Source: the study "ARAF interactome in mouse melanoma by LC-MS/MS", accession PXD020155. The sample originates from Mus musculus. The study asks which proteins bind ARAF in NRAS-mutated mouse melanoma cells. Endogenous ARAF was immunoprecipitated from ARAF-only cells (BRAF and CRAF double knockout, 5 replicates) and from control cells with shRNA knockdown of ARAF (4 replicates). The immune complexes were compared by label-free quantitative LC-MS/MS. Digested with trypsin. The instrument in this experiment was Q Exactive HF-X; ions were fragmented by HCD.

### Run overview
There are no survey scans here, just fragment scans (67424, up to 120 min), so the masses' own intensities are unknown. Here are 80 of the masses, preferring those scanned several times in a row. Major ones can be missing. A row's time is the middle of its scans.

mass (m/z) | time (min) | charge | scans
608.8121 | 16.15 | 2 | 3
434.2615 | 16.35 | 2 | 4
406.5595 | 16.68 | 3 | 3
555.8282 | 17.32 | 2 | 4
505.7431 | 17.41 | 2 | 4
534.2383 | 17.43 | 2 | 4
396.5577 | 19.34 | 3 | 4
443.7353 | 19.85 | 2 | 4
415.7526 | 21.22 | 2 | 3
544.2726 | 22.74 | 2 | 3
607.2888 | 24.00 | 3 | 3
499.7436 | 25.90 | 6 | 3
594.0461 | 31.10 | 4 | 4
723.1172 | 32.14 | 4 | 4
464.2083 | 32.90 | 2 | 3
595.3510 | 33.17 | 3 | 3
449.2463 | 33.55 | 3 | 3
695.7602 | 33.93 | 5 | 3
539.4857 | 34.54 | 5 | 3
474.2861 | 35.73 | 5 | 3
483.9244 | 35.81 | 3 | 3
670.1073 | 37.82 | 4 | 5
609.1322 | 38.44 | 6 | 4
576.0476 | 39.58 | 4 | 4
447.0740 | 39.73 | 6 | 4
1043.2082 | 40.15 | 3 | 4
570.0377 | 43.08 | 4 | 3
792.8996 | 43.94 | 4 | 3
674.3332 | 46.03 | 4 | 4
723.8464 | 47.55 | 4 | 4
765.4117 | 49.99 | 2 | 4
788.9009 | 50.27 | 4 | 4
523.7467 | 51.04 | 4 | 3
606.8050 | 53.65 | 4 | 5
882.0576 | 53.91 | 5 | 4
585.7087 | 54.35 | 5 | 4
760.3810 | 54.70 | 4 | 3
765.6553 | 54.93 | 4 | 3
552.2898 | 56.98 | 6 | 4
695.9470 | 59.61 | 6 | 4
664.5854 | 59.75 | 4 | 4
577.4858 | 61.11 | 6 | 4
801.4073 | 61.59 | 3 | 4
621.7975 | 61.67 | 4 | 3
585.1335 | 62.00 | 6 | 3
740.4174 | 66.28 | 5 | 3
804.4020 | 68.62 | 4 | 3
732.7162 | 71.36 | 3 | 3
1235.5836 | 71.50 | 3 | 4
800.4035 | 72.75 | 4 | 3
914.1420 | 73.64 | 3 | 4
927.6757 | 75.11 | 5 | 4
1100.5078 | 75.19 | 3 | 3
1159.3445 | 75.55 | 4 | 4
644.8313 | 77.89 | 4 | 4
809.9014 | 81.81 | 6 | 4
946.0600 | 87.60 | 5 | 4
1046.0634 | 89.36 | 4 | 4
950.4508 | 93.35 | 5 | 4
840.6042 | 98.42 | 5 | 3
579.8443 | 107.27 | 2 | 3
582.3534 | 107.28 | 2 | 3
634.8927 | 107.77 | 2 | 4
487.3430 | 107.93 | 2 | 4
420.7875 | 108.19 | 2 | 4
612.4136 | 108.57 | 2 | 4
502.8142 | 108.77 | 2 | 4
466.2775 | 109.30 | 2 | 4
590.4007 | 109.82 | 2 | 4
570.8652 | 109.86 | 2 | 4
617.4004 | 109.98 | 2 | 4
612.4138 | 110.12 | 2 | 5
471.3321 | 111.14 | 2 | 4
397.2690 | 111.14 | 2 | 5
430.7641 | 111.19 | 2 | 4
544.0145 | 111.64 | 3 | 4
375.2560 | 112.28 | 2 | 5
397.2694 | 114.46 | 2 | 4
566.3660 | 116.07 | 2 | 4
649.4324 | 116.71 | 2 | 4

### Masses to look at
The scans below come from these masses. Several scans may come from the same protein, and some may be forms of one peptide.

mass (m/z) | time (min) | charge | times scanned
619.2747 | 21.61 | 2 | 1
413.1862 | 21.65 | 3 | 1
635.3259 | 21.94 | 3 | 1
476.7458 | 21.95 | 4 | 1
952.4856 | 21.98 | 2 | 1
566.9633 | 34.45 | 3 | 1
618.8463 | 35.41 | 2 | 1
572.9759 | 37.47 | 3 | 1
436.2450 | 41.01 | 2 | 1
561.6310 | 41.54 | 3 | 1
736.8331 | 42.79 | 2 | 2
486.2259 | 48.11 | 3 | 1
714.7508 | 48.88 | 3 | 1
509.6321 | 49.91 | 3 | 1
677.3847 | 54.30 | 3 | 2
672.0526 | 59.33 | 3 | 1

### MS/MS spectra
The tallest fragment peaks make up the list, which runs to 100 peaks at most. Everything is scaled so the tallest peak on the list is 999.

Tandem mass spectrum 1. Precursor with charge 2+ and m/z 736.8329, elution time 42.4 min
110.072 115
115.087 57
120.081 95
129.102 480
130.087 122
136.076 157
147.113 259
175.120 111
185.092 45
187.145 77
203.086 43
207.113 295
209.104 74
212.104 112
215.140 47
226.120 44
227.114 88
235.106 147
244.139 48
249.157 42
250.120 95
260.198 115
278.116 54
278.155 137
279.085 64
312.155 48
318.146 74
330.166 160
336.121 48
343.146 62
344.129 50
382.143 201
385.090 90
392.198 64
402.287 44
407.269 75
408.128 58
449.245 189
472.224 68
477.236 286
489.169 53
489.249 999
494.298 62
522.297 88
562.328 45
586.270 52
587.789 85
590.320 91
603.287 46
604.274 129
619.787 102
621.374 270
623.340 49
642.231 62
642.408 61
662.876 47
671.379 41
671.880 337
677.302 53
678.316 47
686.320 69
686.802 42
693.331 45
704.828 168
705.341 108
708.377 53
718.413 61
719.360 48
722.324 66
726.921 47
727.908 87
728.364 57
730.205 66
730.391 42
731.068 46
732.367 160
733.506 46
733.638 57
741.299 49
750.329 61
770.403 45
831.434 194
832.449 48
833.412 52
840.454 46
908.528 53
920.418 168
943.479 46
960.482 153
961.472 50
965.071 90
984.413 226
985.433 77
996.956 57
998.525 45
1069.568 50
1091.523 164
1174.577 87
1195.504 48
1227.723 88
Proposed peptide: SFM[Oxidation]MEVKDPNMK
ID confidence: high, 99%
Alternatives: none
Source protein: E3 ubiquitin-protein ligase RBBP6 (Rbbp6, P97868)
Fragment annotation: 120.081: imm(F), 129.102: y1-H2O, 130.087: y1-NH3, 147.113: y1, 207.113: a2, 235.106: b2, 278.155: y2, 318.146: b3-CH4SO, 343.146: internal PNM, 382.143: b3, 392.198: y3, 408.128: internal M[Oxidation]ME, 472.224: y4-NH3, 489.249: y4, 586.270: y5-H2O, 604.274: y5, 619.787: y10^2, 642.231: b5, 732.367: y6, 741.299: b6, 831.434: y7, 920.418: b8-CH4SO, 960.482: y8, 984.413: b8, 1091.523: y9, 1195.504: b10

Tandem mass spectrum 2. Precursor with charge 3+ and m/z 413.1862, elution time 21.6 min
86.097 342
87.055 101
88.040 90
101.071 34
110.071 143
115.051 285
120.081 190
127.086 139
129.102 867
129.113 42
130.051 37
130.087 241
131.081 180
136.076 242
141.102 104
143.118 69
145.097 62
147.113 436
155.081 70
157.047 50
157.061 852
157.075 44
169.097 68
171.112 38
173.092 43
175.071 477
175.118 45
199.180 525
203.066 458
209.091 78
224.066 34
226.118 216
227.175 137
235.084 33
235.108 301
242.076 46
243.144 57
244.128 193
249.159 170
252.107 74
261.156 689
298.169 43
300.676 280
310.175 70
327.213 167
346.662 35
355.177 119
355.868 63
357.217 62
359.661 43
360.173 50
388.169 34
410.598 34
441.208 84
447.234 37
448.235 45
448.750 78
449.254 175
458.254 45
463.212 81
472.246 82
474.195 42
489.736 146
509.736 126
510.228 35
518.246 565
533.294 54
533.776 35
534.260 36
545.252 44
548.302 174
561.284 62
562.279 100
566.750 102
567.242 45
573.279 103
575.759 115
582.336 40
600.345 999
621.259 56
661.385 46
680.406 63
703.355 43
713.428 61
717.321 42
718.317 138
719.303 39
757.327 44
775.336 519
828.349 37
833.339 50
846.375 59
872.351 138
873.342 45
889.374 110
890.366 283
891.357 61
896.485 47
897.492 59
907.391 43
Proposed peptide: SDGPFRDSDNK
ID confidence: high, 99%
Alternatives: none
Source protein: E3 ubiquitin-protein ligase RBBP6 (Rbbp6, P97868)
Fragment annotation: 87.055: imm(N), 88.040: imm(D), 120.081: imm(F), 129.102: y1-H2O, 129.113: imm(R), 130.087: y1-NH3, 131.081: y2^2, 147.113: y1, 175.071: a2, 203.066: b2, 242.076: b3-H2O, 243.144: y2-H2O, 244.128: y2-NH3, 261.156: y2, 388.169: b7^2, 441.208: y7^2, 463.212: y4, 474.195: internal RDSD, 489.736: y8^2, 509.736: y9-NH3^2, 518.246: y9^2, 566.750: y10-H2O^2, 567.242: y10-NH3^2, 575.759: y10^2, 717.321: y6-NH3, 718.317: internal PFRDSD, 757.327: b7-H2O, 775.336: b7

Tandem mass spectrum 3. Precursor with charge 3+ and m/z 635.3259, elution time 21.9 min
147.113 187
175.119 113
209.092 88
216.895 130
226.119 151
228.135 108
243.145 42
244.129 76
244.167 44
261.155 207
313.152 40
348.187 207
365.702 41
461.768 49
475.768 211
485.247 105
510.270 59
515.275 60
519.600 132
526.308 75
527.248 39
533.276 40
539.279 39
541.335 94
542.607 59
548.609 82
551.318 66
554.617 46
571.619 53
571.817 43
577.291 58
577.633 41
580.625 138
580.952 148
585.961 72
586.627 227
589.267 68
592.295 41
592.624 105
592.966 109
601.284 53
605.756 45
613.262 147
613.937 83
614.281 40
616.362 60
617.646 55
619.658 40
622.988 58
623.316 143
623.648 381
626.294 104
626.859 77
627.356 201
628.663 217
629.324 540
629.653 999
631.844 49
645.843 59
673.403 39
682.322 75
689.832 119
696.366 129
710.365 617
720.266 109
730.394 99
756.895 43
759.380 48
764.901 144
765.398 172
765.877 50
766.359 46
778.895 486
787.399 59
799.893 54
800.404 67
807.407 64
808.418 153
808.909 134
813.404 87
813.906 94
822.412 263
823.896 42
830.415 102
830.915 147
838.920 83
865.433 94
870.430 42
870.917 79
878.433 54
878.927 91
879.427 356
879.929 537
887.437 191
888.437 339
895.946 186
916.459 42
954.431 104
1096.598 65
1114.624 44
Proposed peptide: INAARPGGGRPGWEHSNK
ID confidence: high, 99%
Alternatives: none
Source protein: E3 ubiquitin-protein ligase RBBP6 (Rbbp6, P97868)
Fragment annotation: 147.113: y1, 228.135: b2, 243.145: y2-H2O, 244.129: y2-NH3, 261.155: y2, 348.187: y3, 475.768: b10^2, 485.247: y4, 526.308: b5, 629.324: precursor-H2O^3, 629.653: precursor-NH3^3, 645.843: b13^2, 689.832: y13^2, 710.365: b14^2, 778.895: b15^2, 813.404: b16-H2O^2, 813.906: b16-H2O^2+i, 822.412: b16^2, 830.415: y16-NH3^2, 830.915: y16-NH3^2+i, 838.920: y16^2, 870.430: b17-H2O^2, 870.917: b17-NH3^2, 879.427: b17^2, 879.929: b17^2+i, 887.437: y17-NH3^2, 895.946: y17^2

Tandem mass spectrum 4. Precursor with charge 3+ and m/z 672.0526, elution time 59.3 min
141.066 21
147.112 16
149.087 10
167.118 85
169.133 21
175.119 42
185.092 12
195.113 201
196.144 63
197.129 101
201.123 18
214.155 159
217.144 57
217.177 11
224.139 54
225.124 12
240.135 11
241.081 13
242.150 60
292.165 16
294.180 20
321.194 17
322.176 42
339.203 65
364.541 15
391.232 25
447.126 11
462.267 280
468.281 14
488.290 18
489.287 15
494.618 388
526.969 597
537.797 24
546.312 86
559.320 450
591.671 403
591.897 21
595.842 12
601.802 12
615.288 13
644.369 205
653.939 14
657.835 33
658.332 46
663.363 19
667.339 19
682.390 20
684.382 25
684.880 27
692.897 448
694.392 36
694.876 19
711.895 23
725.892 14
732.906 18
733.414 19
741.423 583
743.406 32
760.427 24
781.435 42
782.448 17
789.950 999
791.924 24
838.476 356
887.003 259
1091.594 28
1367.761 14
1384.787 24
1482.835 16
Proposed peptide: QLPPPPPPVPPPRPLMQR
ID confidence: high, 99%
Alternatives: none
Source protein: E3 ubiquitin-protein ligase RBBP6 (Rbbp6, P97868)
Fragment annotation: 167.118: internal PP-CO, 169.133: internal PV-CO, 175.119: y1, 195.113: internal PP, 197.129: internal PV, 214.155: a2, 224.139: b2-H2O, 225.124: b2-NH3, 242.150: b2, 292.165: internal PPP, 294.180: internal PPV, 321.194: b3-H2O, 322.176: b3-NH3, 339.203: b3, 391.232: internal PPPV, 488.290: internal PPPPV, 537.797: y9-NH3^2, 546.312: y9^2, 559.320: y15^3, 591.671: y16^3, 595.842: y10^2, 644.369: y11^2, 684.382: y12-NH3^2, 684.880: y12-NH3^2+i, 692.897: y12^2, 732.906: y13-NH3^2, 733.414: y13-NH3^2+i, 741.423: y13^2, 781.435: y14-NH3^2, 782.448: b15-NH3^2, 789.950: y14^2, 838.476: y15^2, 887.003: y16^2, 1367.761: y12-NH3, 1384.787: y12

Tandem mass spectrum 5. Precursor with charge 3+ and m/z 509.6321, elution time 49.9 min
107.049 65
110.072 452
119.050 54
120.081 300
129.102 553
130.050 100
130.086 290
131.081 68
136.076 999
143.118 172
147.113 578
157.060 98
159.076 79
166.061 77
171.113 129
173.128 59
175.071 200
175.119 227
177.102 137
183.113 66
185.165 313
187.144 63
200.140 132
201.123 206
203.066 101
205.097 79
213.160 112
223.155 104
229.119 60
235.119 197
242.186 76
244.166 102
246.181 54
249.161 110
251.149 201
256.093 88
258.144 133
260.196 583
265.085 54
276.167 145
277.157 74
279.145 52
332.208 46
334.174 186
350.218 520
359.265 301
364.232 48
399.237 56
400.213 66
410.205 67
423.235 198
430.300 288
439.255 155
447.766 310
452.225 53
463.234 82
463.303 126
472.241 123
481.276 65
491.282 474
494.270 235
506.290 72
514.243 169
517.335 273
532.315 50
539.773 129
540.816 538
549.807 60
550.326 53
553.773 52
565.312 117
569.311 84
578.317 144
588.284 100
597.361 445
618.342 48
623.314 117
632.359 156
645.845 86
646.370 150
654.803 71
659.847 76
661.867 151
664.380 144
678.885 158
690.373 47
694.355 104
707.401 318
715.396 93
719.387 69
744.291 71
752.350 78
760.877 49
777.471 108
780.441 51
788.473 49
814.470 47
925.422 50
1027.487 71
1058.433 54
Proposed peptide: LGYLVSPPQQIRR
ID confidence: high, 99%
Alternatives: none
Source protein: E3 ubiquitin-protein ligase RBBP6 (Rbbp6, P97868)
Fragment annotation: 136.076: imm(Y), 143.118: a2, 171.113: b2, 175.119: y1, 334.174: b3, 399.237: y6^2, 410.205: internal SPPQ, 439.255: y7-NH3^2, 447.766: y7^2, 491.282: y8^2, 540.816: y9^2, 597.361: y10^2, 678.885: y11^2, 707.401: y12^2, 780.441: y6-NH3
Further peaks fit a co-eluting peptide: VIHLSNLPHSGYSDSAVLK [z=4] - 147.113: y1, 213.160: b2, 260.196: y2, 350.218: b3, 359.265: y3, 430.300: y4, 463.303: b4, 517.335: y5, 632.359: y6, 664.380: b6

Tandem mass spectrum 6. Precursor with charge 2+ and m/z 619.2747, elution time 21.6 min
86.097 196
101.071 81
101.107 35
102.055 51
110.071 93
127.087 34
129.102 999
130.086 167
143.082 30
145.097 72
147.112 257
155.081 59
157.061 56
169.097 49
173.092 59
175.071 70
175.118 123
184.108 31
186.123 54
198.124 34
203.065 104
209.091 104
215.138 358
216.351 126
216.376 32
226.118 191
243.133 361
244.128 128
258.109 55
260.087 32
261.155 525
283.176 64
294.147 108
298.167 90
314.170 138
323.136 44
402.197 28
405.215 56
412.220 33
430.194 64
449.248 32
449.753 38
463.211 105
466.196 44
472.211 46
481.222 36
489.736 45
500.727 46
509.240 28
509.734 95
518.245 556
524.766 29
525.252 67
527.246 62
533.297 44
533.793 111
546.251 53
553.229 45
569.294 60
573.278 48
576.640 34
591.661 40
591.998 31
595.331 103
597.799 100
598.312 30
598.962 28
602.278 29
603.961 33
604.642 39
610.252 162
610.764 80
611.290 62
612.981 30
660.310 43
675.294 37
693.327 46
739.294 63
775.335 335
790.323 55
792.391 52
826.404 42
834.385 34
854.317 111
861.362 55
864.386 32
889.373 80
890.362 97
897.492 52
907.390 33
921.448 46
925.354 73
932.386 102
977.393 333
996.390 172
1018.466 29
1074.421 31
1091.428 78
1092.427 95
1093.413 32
The same neutral mass as scan 2, in a different charge state and at about the same time. Recurring here: that scan's b2, b7, y1, y2, y4, y8^2 and y9^2.
Proposed peptide: SDGPFRDSDNK
ID confidence: high, 99%
Alternatives: none
Source protein: E3 ubiquitin-protein ligase RBBP6 (Rbbp6, P97868)
Fragment annotation: 101.107: imm(K), 129.102: y1-H2O, 130.086: y1-NH3, 147.112: y1, 175.071: a2, 203.065: b2, 244.128: y2-NH3, 260.087: b3, 261.155: y2, 463.211: y4, 481.222: y8-NH3^2, 489.736: y8^2, 509.240: y9-H2O^2, 509.734: y9-NH3^2, 518.245: y9^2, 610.764: precursor-NH3^2, 660.310: b6, 775.335: b7, 864.386: y7-NH3, 977.393: b9, 1091.428: b10, 1092.427: b10+i

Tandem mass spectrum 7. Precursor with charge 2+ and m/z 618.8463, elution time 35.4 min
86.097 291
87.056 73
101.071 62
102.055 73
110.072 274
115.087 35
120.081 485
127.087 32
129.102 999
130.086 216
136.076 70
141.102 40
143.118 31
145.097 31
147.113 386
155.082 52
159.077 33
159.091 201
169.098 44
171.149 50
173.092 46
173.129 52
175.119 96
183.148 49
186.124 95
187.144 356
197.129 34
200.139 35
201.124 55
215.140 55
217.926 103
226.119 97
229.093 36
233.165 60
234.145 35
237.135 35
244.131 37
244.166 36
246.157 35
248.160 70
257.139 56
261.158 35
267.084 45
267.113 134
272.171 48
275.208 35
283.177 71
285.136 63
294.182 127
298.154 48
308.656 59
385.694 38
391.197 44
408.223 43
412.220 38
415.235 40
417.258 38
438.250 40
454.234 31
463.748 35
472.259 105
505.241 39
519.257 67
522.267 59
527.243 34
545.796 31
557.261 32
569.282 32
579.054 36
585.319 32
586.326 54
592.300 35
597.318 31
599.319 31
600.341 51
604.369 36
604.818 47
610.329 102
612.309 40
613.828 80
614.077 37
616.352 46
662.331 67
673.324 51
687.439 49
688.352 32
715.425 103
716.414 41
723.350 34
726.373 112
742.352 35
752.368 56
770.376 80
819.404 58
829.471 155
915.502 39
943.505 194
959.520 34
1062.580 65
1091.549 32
Proposed peptide: FLRQAVNNFK
ID confidence: high, 99%
Alternatives: none
Source protein: E3 ubiquitin-protein ligase RBBP6 (Rbbp6, P97868)
Fragment annotation: 86.097: imm(L/I), 87.056: imm(N), 101.071: imm(Q), 120.081: imm(F), 129.102: y1-H2O, 130.086: y1-NH3, 147.113: y1, 233.165: a2, 261.158: b2, 294.182: y2, 391.197: y3-NH3, 408.223: y3, 415.235: b7^2, 417.258: b3, 463.748: b8-NH3^2, 472.259: b8^2, 505.241: y4-NH3, 522.267: y4, 545.796: b9^2, 599.319: b5-NH3, 610.329: precursor-NH3^2, 616.352: b5, 715.425: b6, 829.471: b7, 943.505: b8, 959.520: y8-NH3

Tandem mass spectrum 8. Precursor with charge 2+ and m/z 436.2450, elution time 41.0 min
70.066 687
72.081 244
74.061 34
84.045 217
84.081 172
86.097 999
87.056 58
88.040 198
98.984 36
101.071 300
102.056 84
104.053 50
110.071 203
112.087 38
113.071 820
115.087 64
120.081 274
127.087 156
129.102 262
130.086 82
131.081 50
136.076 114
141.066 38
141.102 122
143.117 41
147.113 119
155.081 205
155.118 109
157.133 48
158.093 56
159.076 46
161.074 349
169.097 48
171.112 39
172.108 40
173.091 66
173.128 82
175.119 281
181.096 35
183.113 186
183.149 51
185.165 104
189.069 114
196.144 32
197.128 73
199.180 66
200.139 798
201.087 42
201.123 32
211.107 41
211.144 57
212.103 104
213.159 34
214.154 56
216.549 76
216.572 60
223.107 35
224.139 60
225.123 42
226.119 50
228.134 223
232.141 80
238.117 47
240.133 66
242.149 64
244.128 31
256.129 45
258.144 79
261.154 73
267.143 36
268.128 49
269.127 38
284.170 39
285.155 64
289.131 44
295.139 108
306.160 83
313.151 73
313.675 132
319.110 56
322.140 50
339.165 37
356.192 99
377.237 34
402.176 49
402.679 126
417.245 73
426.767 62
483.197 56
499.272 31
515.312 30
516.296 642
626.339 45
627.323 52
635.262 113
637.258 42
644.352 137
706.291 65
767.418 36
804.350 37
Proposed peptide: NLQPLMR
ID confidence: fairly high, 95%
Alternatives: none
Source protein: E3 ubiquitin-protein ligase RBBP6 (Rbbp6, P97868)
Fragment annotation: 70.066: imm(P), 84.045: imm(Q-NH3), 86.097: imm(L/I), 87.056: a1, 101.071: imm(Q), 104.053: imm(M), 112.087: imm(R-NH3), 158.093: y1-NH3, 175.119: y1, 200.139: a2, 211.107: b2-NH3, 228.134: b2, 289.131: y2-NH3, 306.160: y2, 339.165: b3-NH3, 356.192: b3, 499.272: y4-NH3, 516.296: y4, 627.323: y5-NH3, 644.352: y5

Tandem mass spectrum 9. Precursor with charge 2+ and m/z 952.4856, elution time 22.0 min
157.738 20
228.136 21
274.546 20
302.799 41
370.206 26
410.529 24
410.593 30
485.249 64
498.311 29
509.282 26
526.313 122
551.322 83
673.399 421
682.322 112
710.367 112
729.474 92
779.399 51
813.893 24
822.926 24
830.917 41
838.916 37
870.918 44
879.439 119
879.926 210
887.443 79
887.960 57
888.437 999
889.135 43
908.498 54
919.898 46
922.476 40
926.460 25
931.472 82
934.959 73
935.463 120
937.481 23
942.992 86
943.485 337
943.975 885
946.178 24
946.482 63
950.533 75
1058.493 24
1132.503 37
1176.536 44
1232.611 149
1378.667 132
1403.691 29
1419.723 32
Same neutral mass as scan 3, at another charge and at about the same time. Recurring here: scan 3's b2, b5, b14^2, b17^2, y4 and y16^2.
Proposed peptide: INAARPGGGRPGWEHSNK
ID confidence: fairly high, 90%
Alternatives: none
Source protein: E3 ubiquitin-protein ligase RBBP6 (Rbbp6, P97868)
Fragment annotation: 228.136: b2, 370.206: b4, 485.249: y4, 509.282: b5-NH3, 526.313: b5, 710.367: b14^2, 813.893: b16-NH3^2, 838.916: y16^2, 870.918: b17-NH3^2, 879.439: b17^2, 887.443: y17-NH3^2, 943.485: precursor-H2O^2, 943.975: precursor-NH3^2, 950.533: b10, 1378.667: y13, 1419.723: b14

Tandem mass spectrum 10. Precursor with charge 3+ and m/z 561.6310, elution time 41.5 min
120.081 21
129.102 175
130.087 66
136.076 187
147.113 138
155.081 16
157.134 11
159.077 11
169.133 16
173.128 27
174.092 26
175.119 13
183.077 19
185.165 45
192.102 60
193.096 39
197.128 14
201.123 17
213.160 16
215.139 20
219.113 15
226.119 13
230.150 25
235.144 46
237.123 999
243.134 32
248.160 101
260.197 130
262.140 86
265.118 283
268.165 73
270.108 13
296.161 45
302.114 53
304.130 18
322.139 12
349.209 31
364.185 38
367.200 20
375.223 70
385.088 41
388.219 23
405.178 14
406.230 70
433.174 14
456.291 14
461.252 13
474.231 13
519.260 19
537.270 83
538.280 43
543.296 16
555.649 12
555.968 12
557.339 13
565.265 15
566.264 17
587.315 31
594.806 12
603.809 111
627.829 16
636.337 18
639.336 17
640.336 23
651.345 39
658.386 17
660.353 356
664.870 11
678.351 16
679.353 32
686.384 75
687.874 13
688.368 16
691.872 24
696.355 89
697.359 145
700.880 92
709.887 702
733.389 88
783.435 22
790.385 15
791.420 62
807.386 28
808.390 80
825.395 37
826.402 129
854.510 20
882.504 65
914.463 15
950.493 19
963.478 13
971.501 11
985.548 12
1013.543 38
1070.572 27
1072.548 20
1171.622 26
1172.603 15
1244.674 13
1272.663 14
Proposed peptide: TYVISRTEPVMGTTK
ID confidence: high, 99%
Alternatives: none
Source protein: E3 ubiquitin-protein ligase RBBP6 (Rbbp6, P97868)
Fragment annotation: 129.102: y1-H2O, 130.087: y1-NH3, 136.076: imm(Y), 147.113: y1, 159.077: internal GT, 169.133: internal PV-CO, 173.128: internal IS-CO, 185.165: internal VI-CO, 197.128: internal PV, 201.123: internal IS, 213.160: internal VI, 230.150: y2-H2O, 237.123: a2, 248.160: y2, 265.118: b2, 349.209: y3, 364.185: b3, 367.200: y7^2, 388.219: y4-H2O, 406.230: y4, 456.291: internal VISR, 474.231: internal SRTE, 519.260: y5-H2O, 537.270: y5, 594.806: y11-H2O^2, 603.809: y11^2, 636.337: y6, 639.336: b11^2, 651.345: y12-H2O^2, 660.353: y12^2, 700.880: y13-H2O^2, 709.887: y13^2, 733.389: y7, 791.420: y14^2, 950.493: b8, 963.478: y9

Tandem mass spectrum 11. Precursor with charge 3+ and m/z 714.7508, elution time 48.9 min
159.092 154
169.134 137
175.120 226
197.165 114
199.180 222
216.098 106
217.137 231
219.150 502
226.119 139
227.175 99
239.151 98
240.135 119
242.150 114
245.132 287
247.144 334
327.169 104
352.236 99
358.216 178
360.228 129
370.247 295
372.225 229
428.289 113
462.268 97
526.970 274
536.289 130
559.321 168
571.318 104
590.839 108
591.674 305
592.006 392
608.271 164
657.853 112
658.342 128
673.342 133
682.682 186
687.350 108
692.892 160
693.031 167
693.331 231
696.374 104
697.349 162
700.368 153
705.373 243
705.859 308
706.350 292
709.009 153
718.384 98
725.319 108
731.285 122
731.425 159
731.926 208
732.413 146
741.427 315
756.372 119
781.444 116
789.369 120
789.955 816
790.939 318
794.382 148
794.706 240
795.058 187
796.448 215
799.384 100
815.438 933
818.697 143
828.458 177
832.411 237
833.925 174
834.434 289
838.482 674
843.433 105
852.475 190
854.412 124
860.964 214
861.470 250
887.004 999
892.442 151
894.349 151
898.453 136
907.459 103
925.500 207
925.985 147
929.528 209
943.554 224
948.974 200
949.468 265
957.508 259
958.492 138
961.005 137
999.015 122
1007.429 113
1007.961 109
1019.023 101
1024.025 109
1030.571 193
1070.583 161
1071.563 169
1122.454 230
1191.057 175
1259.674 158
Relative to scan 4, this peptide measures about 128.09 Da heavier. Recurring here: scan 4's y1, y13^2, y14^2, y15^2, y16^2 and y16^3. Shifted by that mass: that scan's b2 to 370.247 (b3 here).
Proposed peptide: KQLPPPPPPVPPPRPLMQR
ID confidence: fairly high, 90%
Alternatives: none
Source protein: E3 ubiquitin-protein ligase RBBP6 (Rbbp6, P97868)
Fragment annotation: 175.120: y1, 239.151: b2-H2O, 240.135: b2-NH3, 352.236: b3-H2O, 370.247: b3, 591.674: y16^3, 592.006: y16^3+i, 741.427: y13^2, 781.444: y14-NH3^2, 789.955: y14^2, 838.482: y15^2, 887.004: y16^2, 943.554: y17^2

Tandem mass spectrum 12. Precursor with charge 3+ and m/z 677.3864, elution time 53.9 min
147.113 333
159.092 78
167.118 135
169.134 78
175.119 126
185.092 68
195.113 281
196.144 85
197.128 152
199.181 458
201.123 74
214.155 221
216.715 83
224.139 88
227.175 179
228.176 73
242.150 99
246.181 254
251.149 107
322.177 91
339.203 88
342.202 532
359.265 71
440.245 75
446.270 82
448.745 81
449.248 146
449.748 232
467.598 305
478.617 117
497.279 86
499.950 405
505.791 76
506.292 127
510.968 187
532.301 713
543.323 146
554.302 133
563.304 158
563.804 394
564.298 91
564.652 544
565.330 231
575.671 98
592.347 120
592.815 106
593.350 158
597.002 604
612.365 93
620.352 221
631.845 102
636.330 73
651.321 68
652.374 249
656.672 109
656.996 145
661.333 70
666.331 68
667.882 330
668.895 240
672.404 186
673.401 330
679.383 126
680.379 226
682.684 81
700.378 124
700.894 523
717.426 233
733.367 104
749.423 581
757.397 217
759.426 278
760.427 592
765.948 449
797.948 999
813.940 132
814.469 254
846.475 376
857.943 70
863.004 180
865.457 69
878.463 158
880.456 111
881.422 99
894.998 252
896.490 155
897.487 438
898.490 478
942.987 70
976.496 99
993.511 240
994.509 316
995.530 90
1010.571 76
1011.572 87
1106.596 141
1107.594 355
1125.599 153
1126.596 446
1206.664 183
Compared with scan 4, this peptide measures about 16.00 Da heavier. The peaks in common include scan 4's b2, b3 and y1. Moved by the same mass, divided by the ion's charge: scan 4's y9^2 to 554.302, y11^2 to 652.374, y12^2 to 700.894, y13^2 to 749.423, y14^2 to 797.948.
Proposed peptide: QLPPPPPPVPPPRPLM[Oxidation]QR
ID confidence: high, 99%
Alternatives: none
Source protein: E3 ubiquitin-protein ligase RBBP6 (Rbbp6, P97868)
Fragment annotation: 175.119: y1, 214.155: a2, 224.139: b2-H2O, 242.150: b2, 322.177: b3-NH3, 339.203: b3, 448.745: y7-NH3^2, 505.791: y8^2, 554.302: y9^2, 563.304: y4, 564.652: y15^3, 597.002: y16^3, 652.374: y11^2, 668.895: y12-CH4SO^2, 700.894: y12^2, 717.426: y13-CH4SO^2, 749.423: y13^2, 765.948: y14-CH4SO^2, 797.948: y14^2, 846.475: y15^2, 863.004: y16-CH4SO^2, 894.998: y16^2, 896.490: y7-NH3, 993.511: y8-NH3, 1010.571: y8, 1011.572: y8+i, 1107.594: y9, 1206.664: y10

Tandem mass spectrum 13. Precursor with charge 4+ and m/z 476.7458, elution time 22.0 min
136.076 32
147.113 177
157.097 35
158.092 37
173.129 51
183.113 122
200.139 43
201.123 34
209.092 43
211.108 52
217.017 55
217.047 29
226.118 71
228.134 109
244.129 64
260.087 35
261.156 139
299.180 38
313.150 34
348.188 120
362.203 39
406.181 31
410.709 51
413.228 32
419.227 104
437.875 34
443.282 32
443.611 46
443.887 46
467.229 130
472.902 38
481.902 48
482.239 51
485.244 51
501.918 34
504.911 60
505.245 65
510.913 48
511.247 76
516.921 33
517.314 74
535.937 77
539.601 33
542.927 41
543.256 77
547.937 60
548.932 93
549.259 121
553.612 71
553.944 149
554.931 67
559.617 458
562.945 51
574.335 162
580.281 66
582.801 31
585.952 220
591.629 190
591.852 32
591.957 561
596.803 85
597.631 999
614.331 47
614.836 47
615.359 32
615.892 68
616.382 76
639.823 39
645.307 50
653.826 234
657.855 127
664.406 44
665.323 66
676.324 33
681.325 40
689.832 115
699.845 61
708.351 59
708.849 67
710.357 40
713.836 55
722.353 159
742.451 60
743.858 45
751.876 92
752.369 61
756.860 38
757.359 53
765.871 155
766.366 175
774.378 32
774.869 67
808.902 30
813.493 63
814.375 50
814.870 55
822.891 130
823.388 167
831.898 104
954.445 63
The same neutral mass as scan 3, at another charge and at about the same time. Shared peaks include that scan's b2, b14^2, y1, y2, y3, y4 and y13^2.
Proposed peptide: INAARPGGGRPGWEHSNK
ID confidence: high, 99%
Alternatives: none
Source protein: E3 ubiquitin-protein ligase RBBP6 (Rbbp6, P97868)
Fragment annotation: 147.113: y1, 200.139: a2, 211.108: b2-NH3, 228.134: b2, 244.129: y2-NH3, 261.156: y2, 299.180: internal AAR, 348.188: y3, 413.228: internal NAAR, 485.244: y4, 535.937: y15^3, 559.617: y16^3, 597.631: y17^3, 681.325: y13-NH3^2, 689.832: y13^2, 710.357: b14^2, 954.445: y8

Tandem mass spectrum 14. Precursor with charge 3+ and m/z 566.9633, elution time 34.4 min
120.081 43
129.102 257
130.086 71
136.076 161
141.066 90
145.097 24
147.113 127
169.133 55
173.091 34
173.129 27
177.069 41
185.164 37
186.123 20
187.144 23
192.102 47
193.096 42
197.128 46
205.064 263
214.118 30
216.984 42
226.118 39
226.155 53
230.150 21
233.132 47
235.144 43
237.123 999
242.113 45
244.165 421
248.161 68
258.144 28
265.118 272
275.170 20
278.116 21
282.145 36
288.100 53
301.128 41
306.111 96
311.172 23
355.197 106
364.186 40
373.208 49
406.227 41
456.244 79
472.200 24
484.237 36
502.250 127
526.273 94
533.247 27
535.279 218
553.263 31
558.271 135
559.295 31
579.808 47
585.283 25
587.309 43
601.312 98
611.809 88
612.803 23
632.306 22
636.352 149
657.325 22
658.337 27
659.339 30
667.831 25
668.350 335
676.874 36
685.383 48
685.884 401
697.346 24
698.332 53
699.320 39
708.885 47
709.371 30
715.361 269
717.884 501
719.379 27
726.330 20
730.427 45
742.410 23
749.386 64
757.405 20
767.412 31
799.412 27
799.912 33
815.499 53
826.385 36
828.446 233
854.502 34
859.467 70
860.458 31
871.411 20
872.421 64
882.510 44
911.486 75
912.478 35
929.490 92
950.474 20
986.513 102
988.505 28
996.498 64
Relative to scan 10, the neutral mass is about 16.00 Da heavier. The peaks in common include that scan's b2, b3, y1, y2 and y4. Moved by the same mass, divided by the ion's charge: scan 10's y5 to 553.263, y7 to 749.386, y11^2 to 611.809, y12^2 to 668.350, y13^2 to 717.884.
Proposed peptide: TYVISRTEPVM[Oxidation]GTTK
ID confidence: high, 99%
Alternatives: none
Source protein: E3 ubiquitin-protein ligase RBBP6 (Rbbp6, P97868)
Fragment annotation: 129.102: y1-H2O, 130.086: y1-NH3, 136.076: imm(Y), 147.113: y1, 230.150: y2-H2O, 237.123: a2, 248.161: y2, 265.118: b2, 364.186: b3, 406.227: y4, 553.263: y5, 579.808: y11-CH4SO^2, 611.809: y11^2, 636.352: y12-CH4SO^2, 659.339: y12-H2O^2, 668.350: y12^2, 685.383: y7-CH4SO, 685.884: y13-CH4SO^2, 708.885: y13-H2O^2, 709.371: y13-NH3^2, 717.884: y13^2, 749.386: y7, 767.412: y14-CH4SO^2, 799.412: y14^2, 799.912: y14^2+i
Further peaks fit a co-eluting peptide: M[Oxidation]GTLNVEEPK [z=2] - 205.064: b2, 244.165: y2, 306.111: b3, 373.208: y3, 502.250: y4, 632.306: b6, 715.361: y6, 828.446: y7, 929.490: y8, 986.513: y9

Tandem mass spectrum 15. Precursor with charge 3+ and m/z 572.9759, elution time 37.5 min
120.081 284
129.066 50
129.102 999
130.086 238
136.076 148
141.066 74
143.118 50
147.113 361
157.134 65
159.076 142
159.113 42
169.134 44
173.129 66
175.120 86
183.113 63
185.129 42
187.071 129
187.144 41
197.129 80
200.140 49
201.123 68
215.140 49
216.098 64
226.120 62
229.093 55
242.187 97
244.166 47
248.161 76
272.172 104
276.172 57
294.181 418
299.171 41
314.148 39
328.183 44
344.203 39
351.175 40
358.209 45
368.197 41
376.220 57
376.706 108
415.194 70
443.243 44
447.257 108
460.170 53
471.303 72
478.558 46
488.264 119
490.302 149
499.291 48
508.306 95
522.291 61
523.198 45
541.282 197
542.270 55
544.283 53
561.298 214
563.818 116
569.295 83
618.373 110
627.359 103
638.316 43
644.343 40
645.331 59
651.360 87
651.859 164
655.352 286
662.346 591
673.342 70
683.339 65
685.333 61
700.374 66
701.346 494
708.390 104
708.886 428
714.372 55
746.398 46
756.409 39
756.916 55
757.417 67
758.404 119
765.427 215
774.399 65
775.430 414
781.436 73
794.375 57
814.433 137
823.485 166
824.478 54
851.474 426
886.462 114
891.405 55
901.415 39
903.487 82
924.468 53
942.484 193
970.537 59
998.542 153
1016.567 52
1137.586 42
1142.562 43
Proposed peptide: LKAADSDLQITNAQTK
ID confidence: high, 99%
Alternatives: none
Source protein: E3 ubiquitin-protein ligase RBBP6 (Rbbp6, P97868)
Fragment annotation: 129.102: y1-H2O, 130.086: y1-NH3, 147.113: y1, 242.187: b2, 248.161: y2, 314.148: internal NAQ, 351.175: b7^2, 358.209: y3-H2O, 376.220: y3, 415.194: internal TNAQ, 443.243: y8-H2O^2, 447.257: y4, 499.291: b5, 561.298: y5, 569.295: b6-NH3, 644.343: y6-H2O, 662.346: y6, 683.339: b7-H2O, 701.346: b7, 757.417: y7-H2O, 758.404: y7-NH3, 775.430: y7, 814.433: b8, 886.462: y8-NH3, 903.487: y8, 924.468: b9-H2O, 942.484: b9, 1016.567: y9

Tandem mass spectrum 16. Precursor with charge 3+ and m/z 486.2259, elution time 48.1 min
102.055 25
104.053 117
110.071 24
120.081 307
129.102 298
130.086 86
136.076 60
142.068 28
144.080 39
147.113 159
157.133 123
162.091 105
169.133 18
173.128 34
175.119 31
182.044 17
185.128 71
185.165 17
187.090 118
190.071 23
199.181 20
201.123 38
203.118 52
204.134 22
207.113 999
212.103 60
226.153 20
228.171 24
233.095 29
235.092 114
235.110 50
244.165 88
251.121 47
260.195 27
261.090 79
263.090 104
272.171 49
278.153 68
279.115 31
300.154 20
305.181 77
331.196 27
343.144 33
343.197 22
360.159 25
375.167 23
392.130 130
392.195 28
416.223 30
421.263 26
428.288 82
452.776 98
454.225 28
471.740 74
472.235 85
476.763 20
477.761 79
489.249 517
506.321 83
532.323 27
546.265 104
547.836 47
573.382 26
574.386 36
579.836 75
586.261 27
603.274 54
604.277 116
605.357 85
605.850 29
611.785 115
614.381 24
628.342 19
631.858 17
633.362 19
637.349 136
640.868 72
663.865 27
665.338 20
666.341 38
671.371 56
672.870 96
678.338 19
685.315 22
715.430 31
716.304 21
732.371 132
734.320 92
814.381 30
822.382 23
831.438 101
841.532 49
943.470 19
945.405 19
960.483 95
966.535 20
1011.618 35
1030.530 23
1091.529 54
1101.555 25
Compared with scan 1, this peptide measures about 16.00 Da lighter. Recurring here: that scan's y2, y3, y4, y5, y6, y7, y8 and y9. Moved by the same mass, divided by the ion's charge: scan 1's y10^2 to 611.785.
Proposed peptide: SFMMEVKDPNMK
ID confidence: high, 99%
Alternatives: none
Source protein: E3 ubiquitin-protein ligase RBBP6 (Rbbp6, P97868)
Fragment annotation: 102.055: imm(E), 104.053: imm(M), 120.081: imm(F), 129.102: y1-H2O, 130.086: y1-NH3, 147.113: y1, 207.113: a2, 212.103: internal PN, 228.171: internal VK, 233.095: internal ME-CO, 235.092: internal MM-CO, 235.110: b2, 251.121: internal FM-CO, 261.090: internal ME, 263.090: internal MM, 278.153: y2, 279.115: internal FM, 343.144: internal PNM, 343.197: internal VKD, 360.159: internal MEV, 375.167: y3-NH3, 392.130: internal MME, 392.195: y3, 416.223: y7^2, 471.740: y8-H2O^2, 472.235: y8-NH3^2, 489.249: y4, 546.265: y9^2, 586.261: y5-H2O, 603.274: y10-NH3^2, 604.277: y5, 611.785: y10^2, 685.315: y11^2, 732.371: y6, 831.438: y7, 960.483: y8, 1091.529: y9

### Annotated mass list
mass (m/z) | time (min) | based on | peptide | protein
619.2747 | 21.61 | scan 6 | SDGPFRDSDNK | Rbbp6
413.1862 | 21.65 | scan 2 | SDGPFRDSDNK | Rbbp6
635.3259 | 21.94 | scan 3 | INAARPGGGRPGWEHSNK | Rbbp6
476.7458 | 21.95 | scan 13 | INAARPGGGRPGWEHSNK | Rbbp6
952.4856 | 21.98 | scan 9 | INAARPGGGRPGWEHSNK | Rbbp6
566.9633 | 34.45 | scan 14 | TYVISRTEPVM[Oxidation]GTTK | Rbbp6
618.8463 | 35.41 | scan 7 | FLRQAVNNFK | Rbbp6
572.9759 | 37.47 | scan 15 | LKAADSDLQITNAQTK | Rbbp6
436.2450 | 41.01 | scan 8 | NLQPLMR | Rbbp6
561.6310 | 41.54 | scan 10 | TYVISRTEPVMGTTK | Rbbp6
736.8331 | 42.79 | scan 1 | SFM[Oxidation]MEVKDPNMK | Rbbp6
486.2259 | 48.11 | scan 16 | SFMMEVKDPNMK | Rbbp6
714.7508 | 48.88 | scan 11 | KQLPPPPPPVPPPRPLMQR | Rbbp6
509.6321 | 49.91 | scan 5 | LGYLVSPPQQIRR | Rbbp6
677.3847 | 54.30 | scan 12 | QLPPPPPPVPPPRPLM[Oxidation]QR | Rbbp6
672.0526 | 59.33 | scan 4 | QLPPPPPPVPPPRPLMQR | Rbbp6

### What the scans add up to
- Scans 1, 2, 3, 4, 5, 6, 7, 8, 9, 10, 11, 12, 13, 14, 15 and 16: 10 peptides of E3 ubiquitin-protein ligase RBBP6 (Rbbp6, P97868). These scans cover residues 39-54, 86-100, 198-209, 315-324, 335-360, 426-436 and 494-524 of its 1790 residues.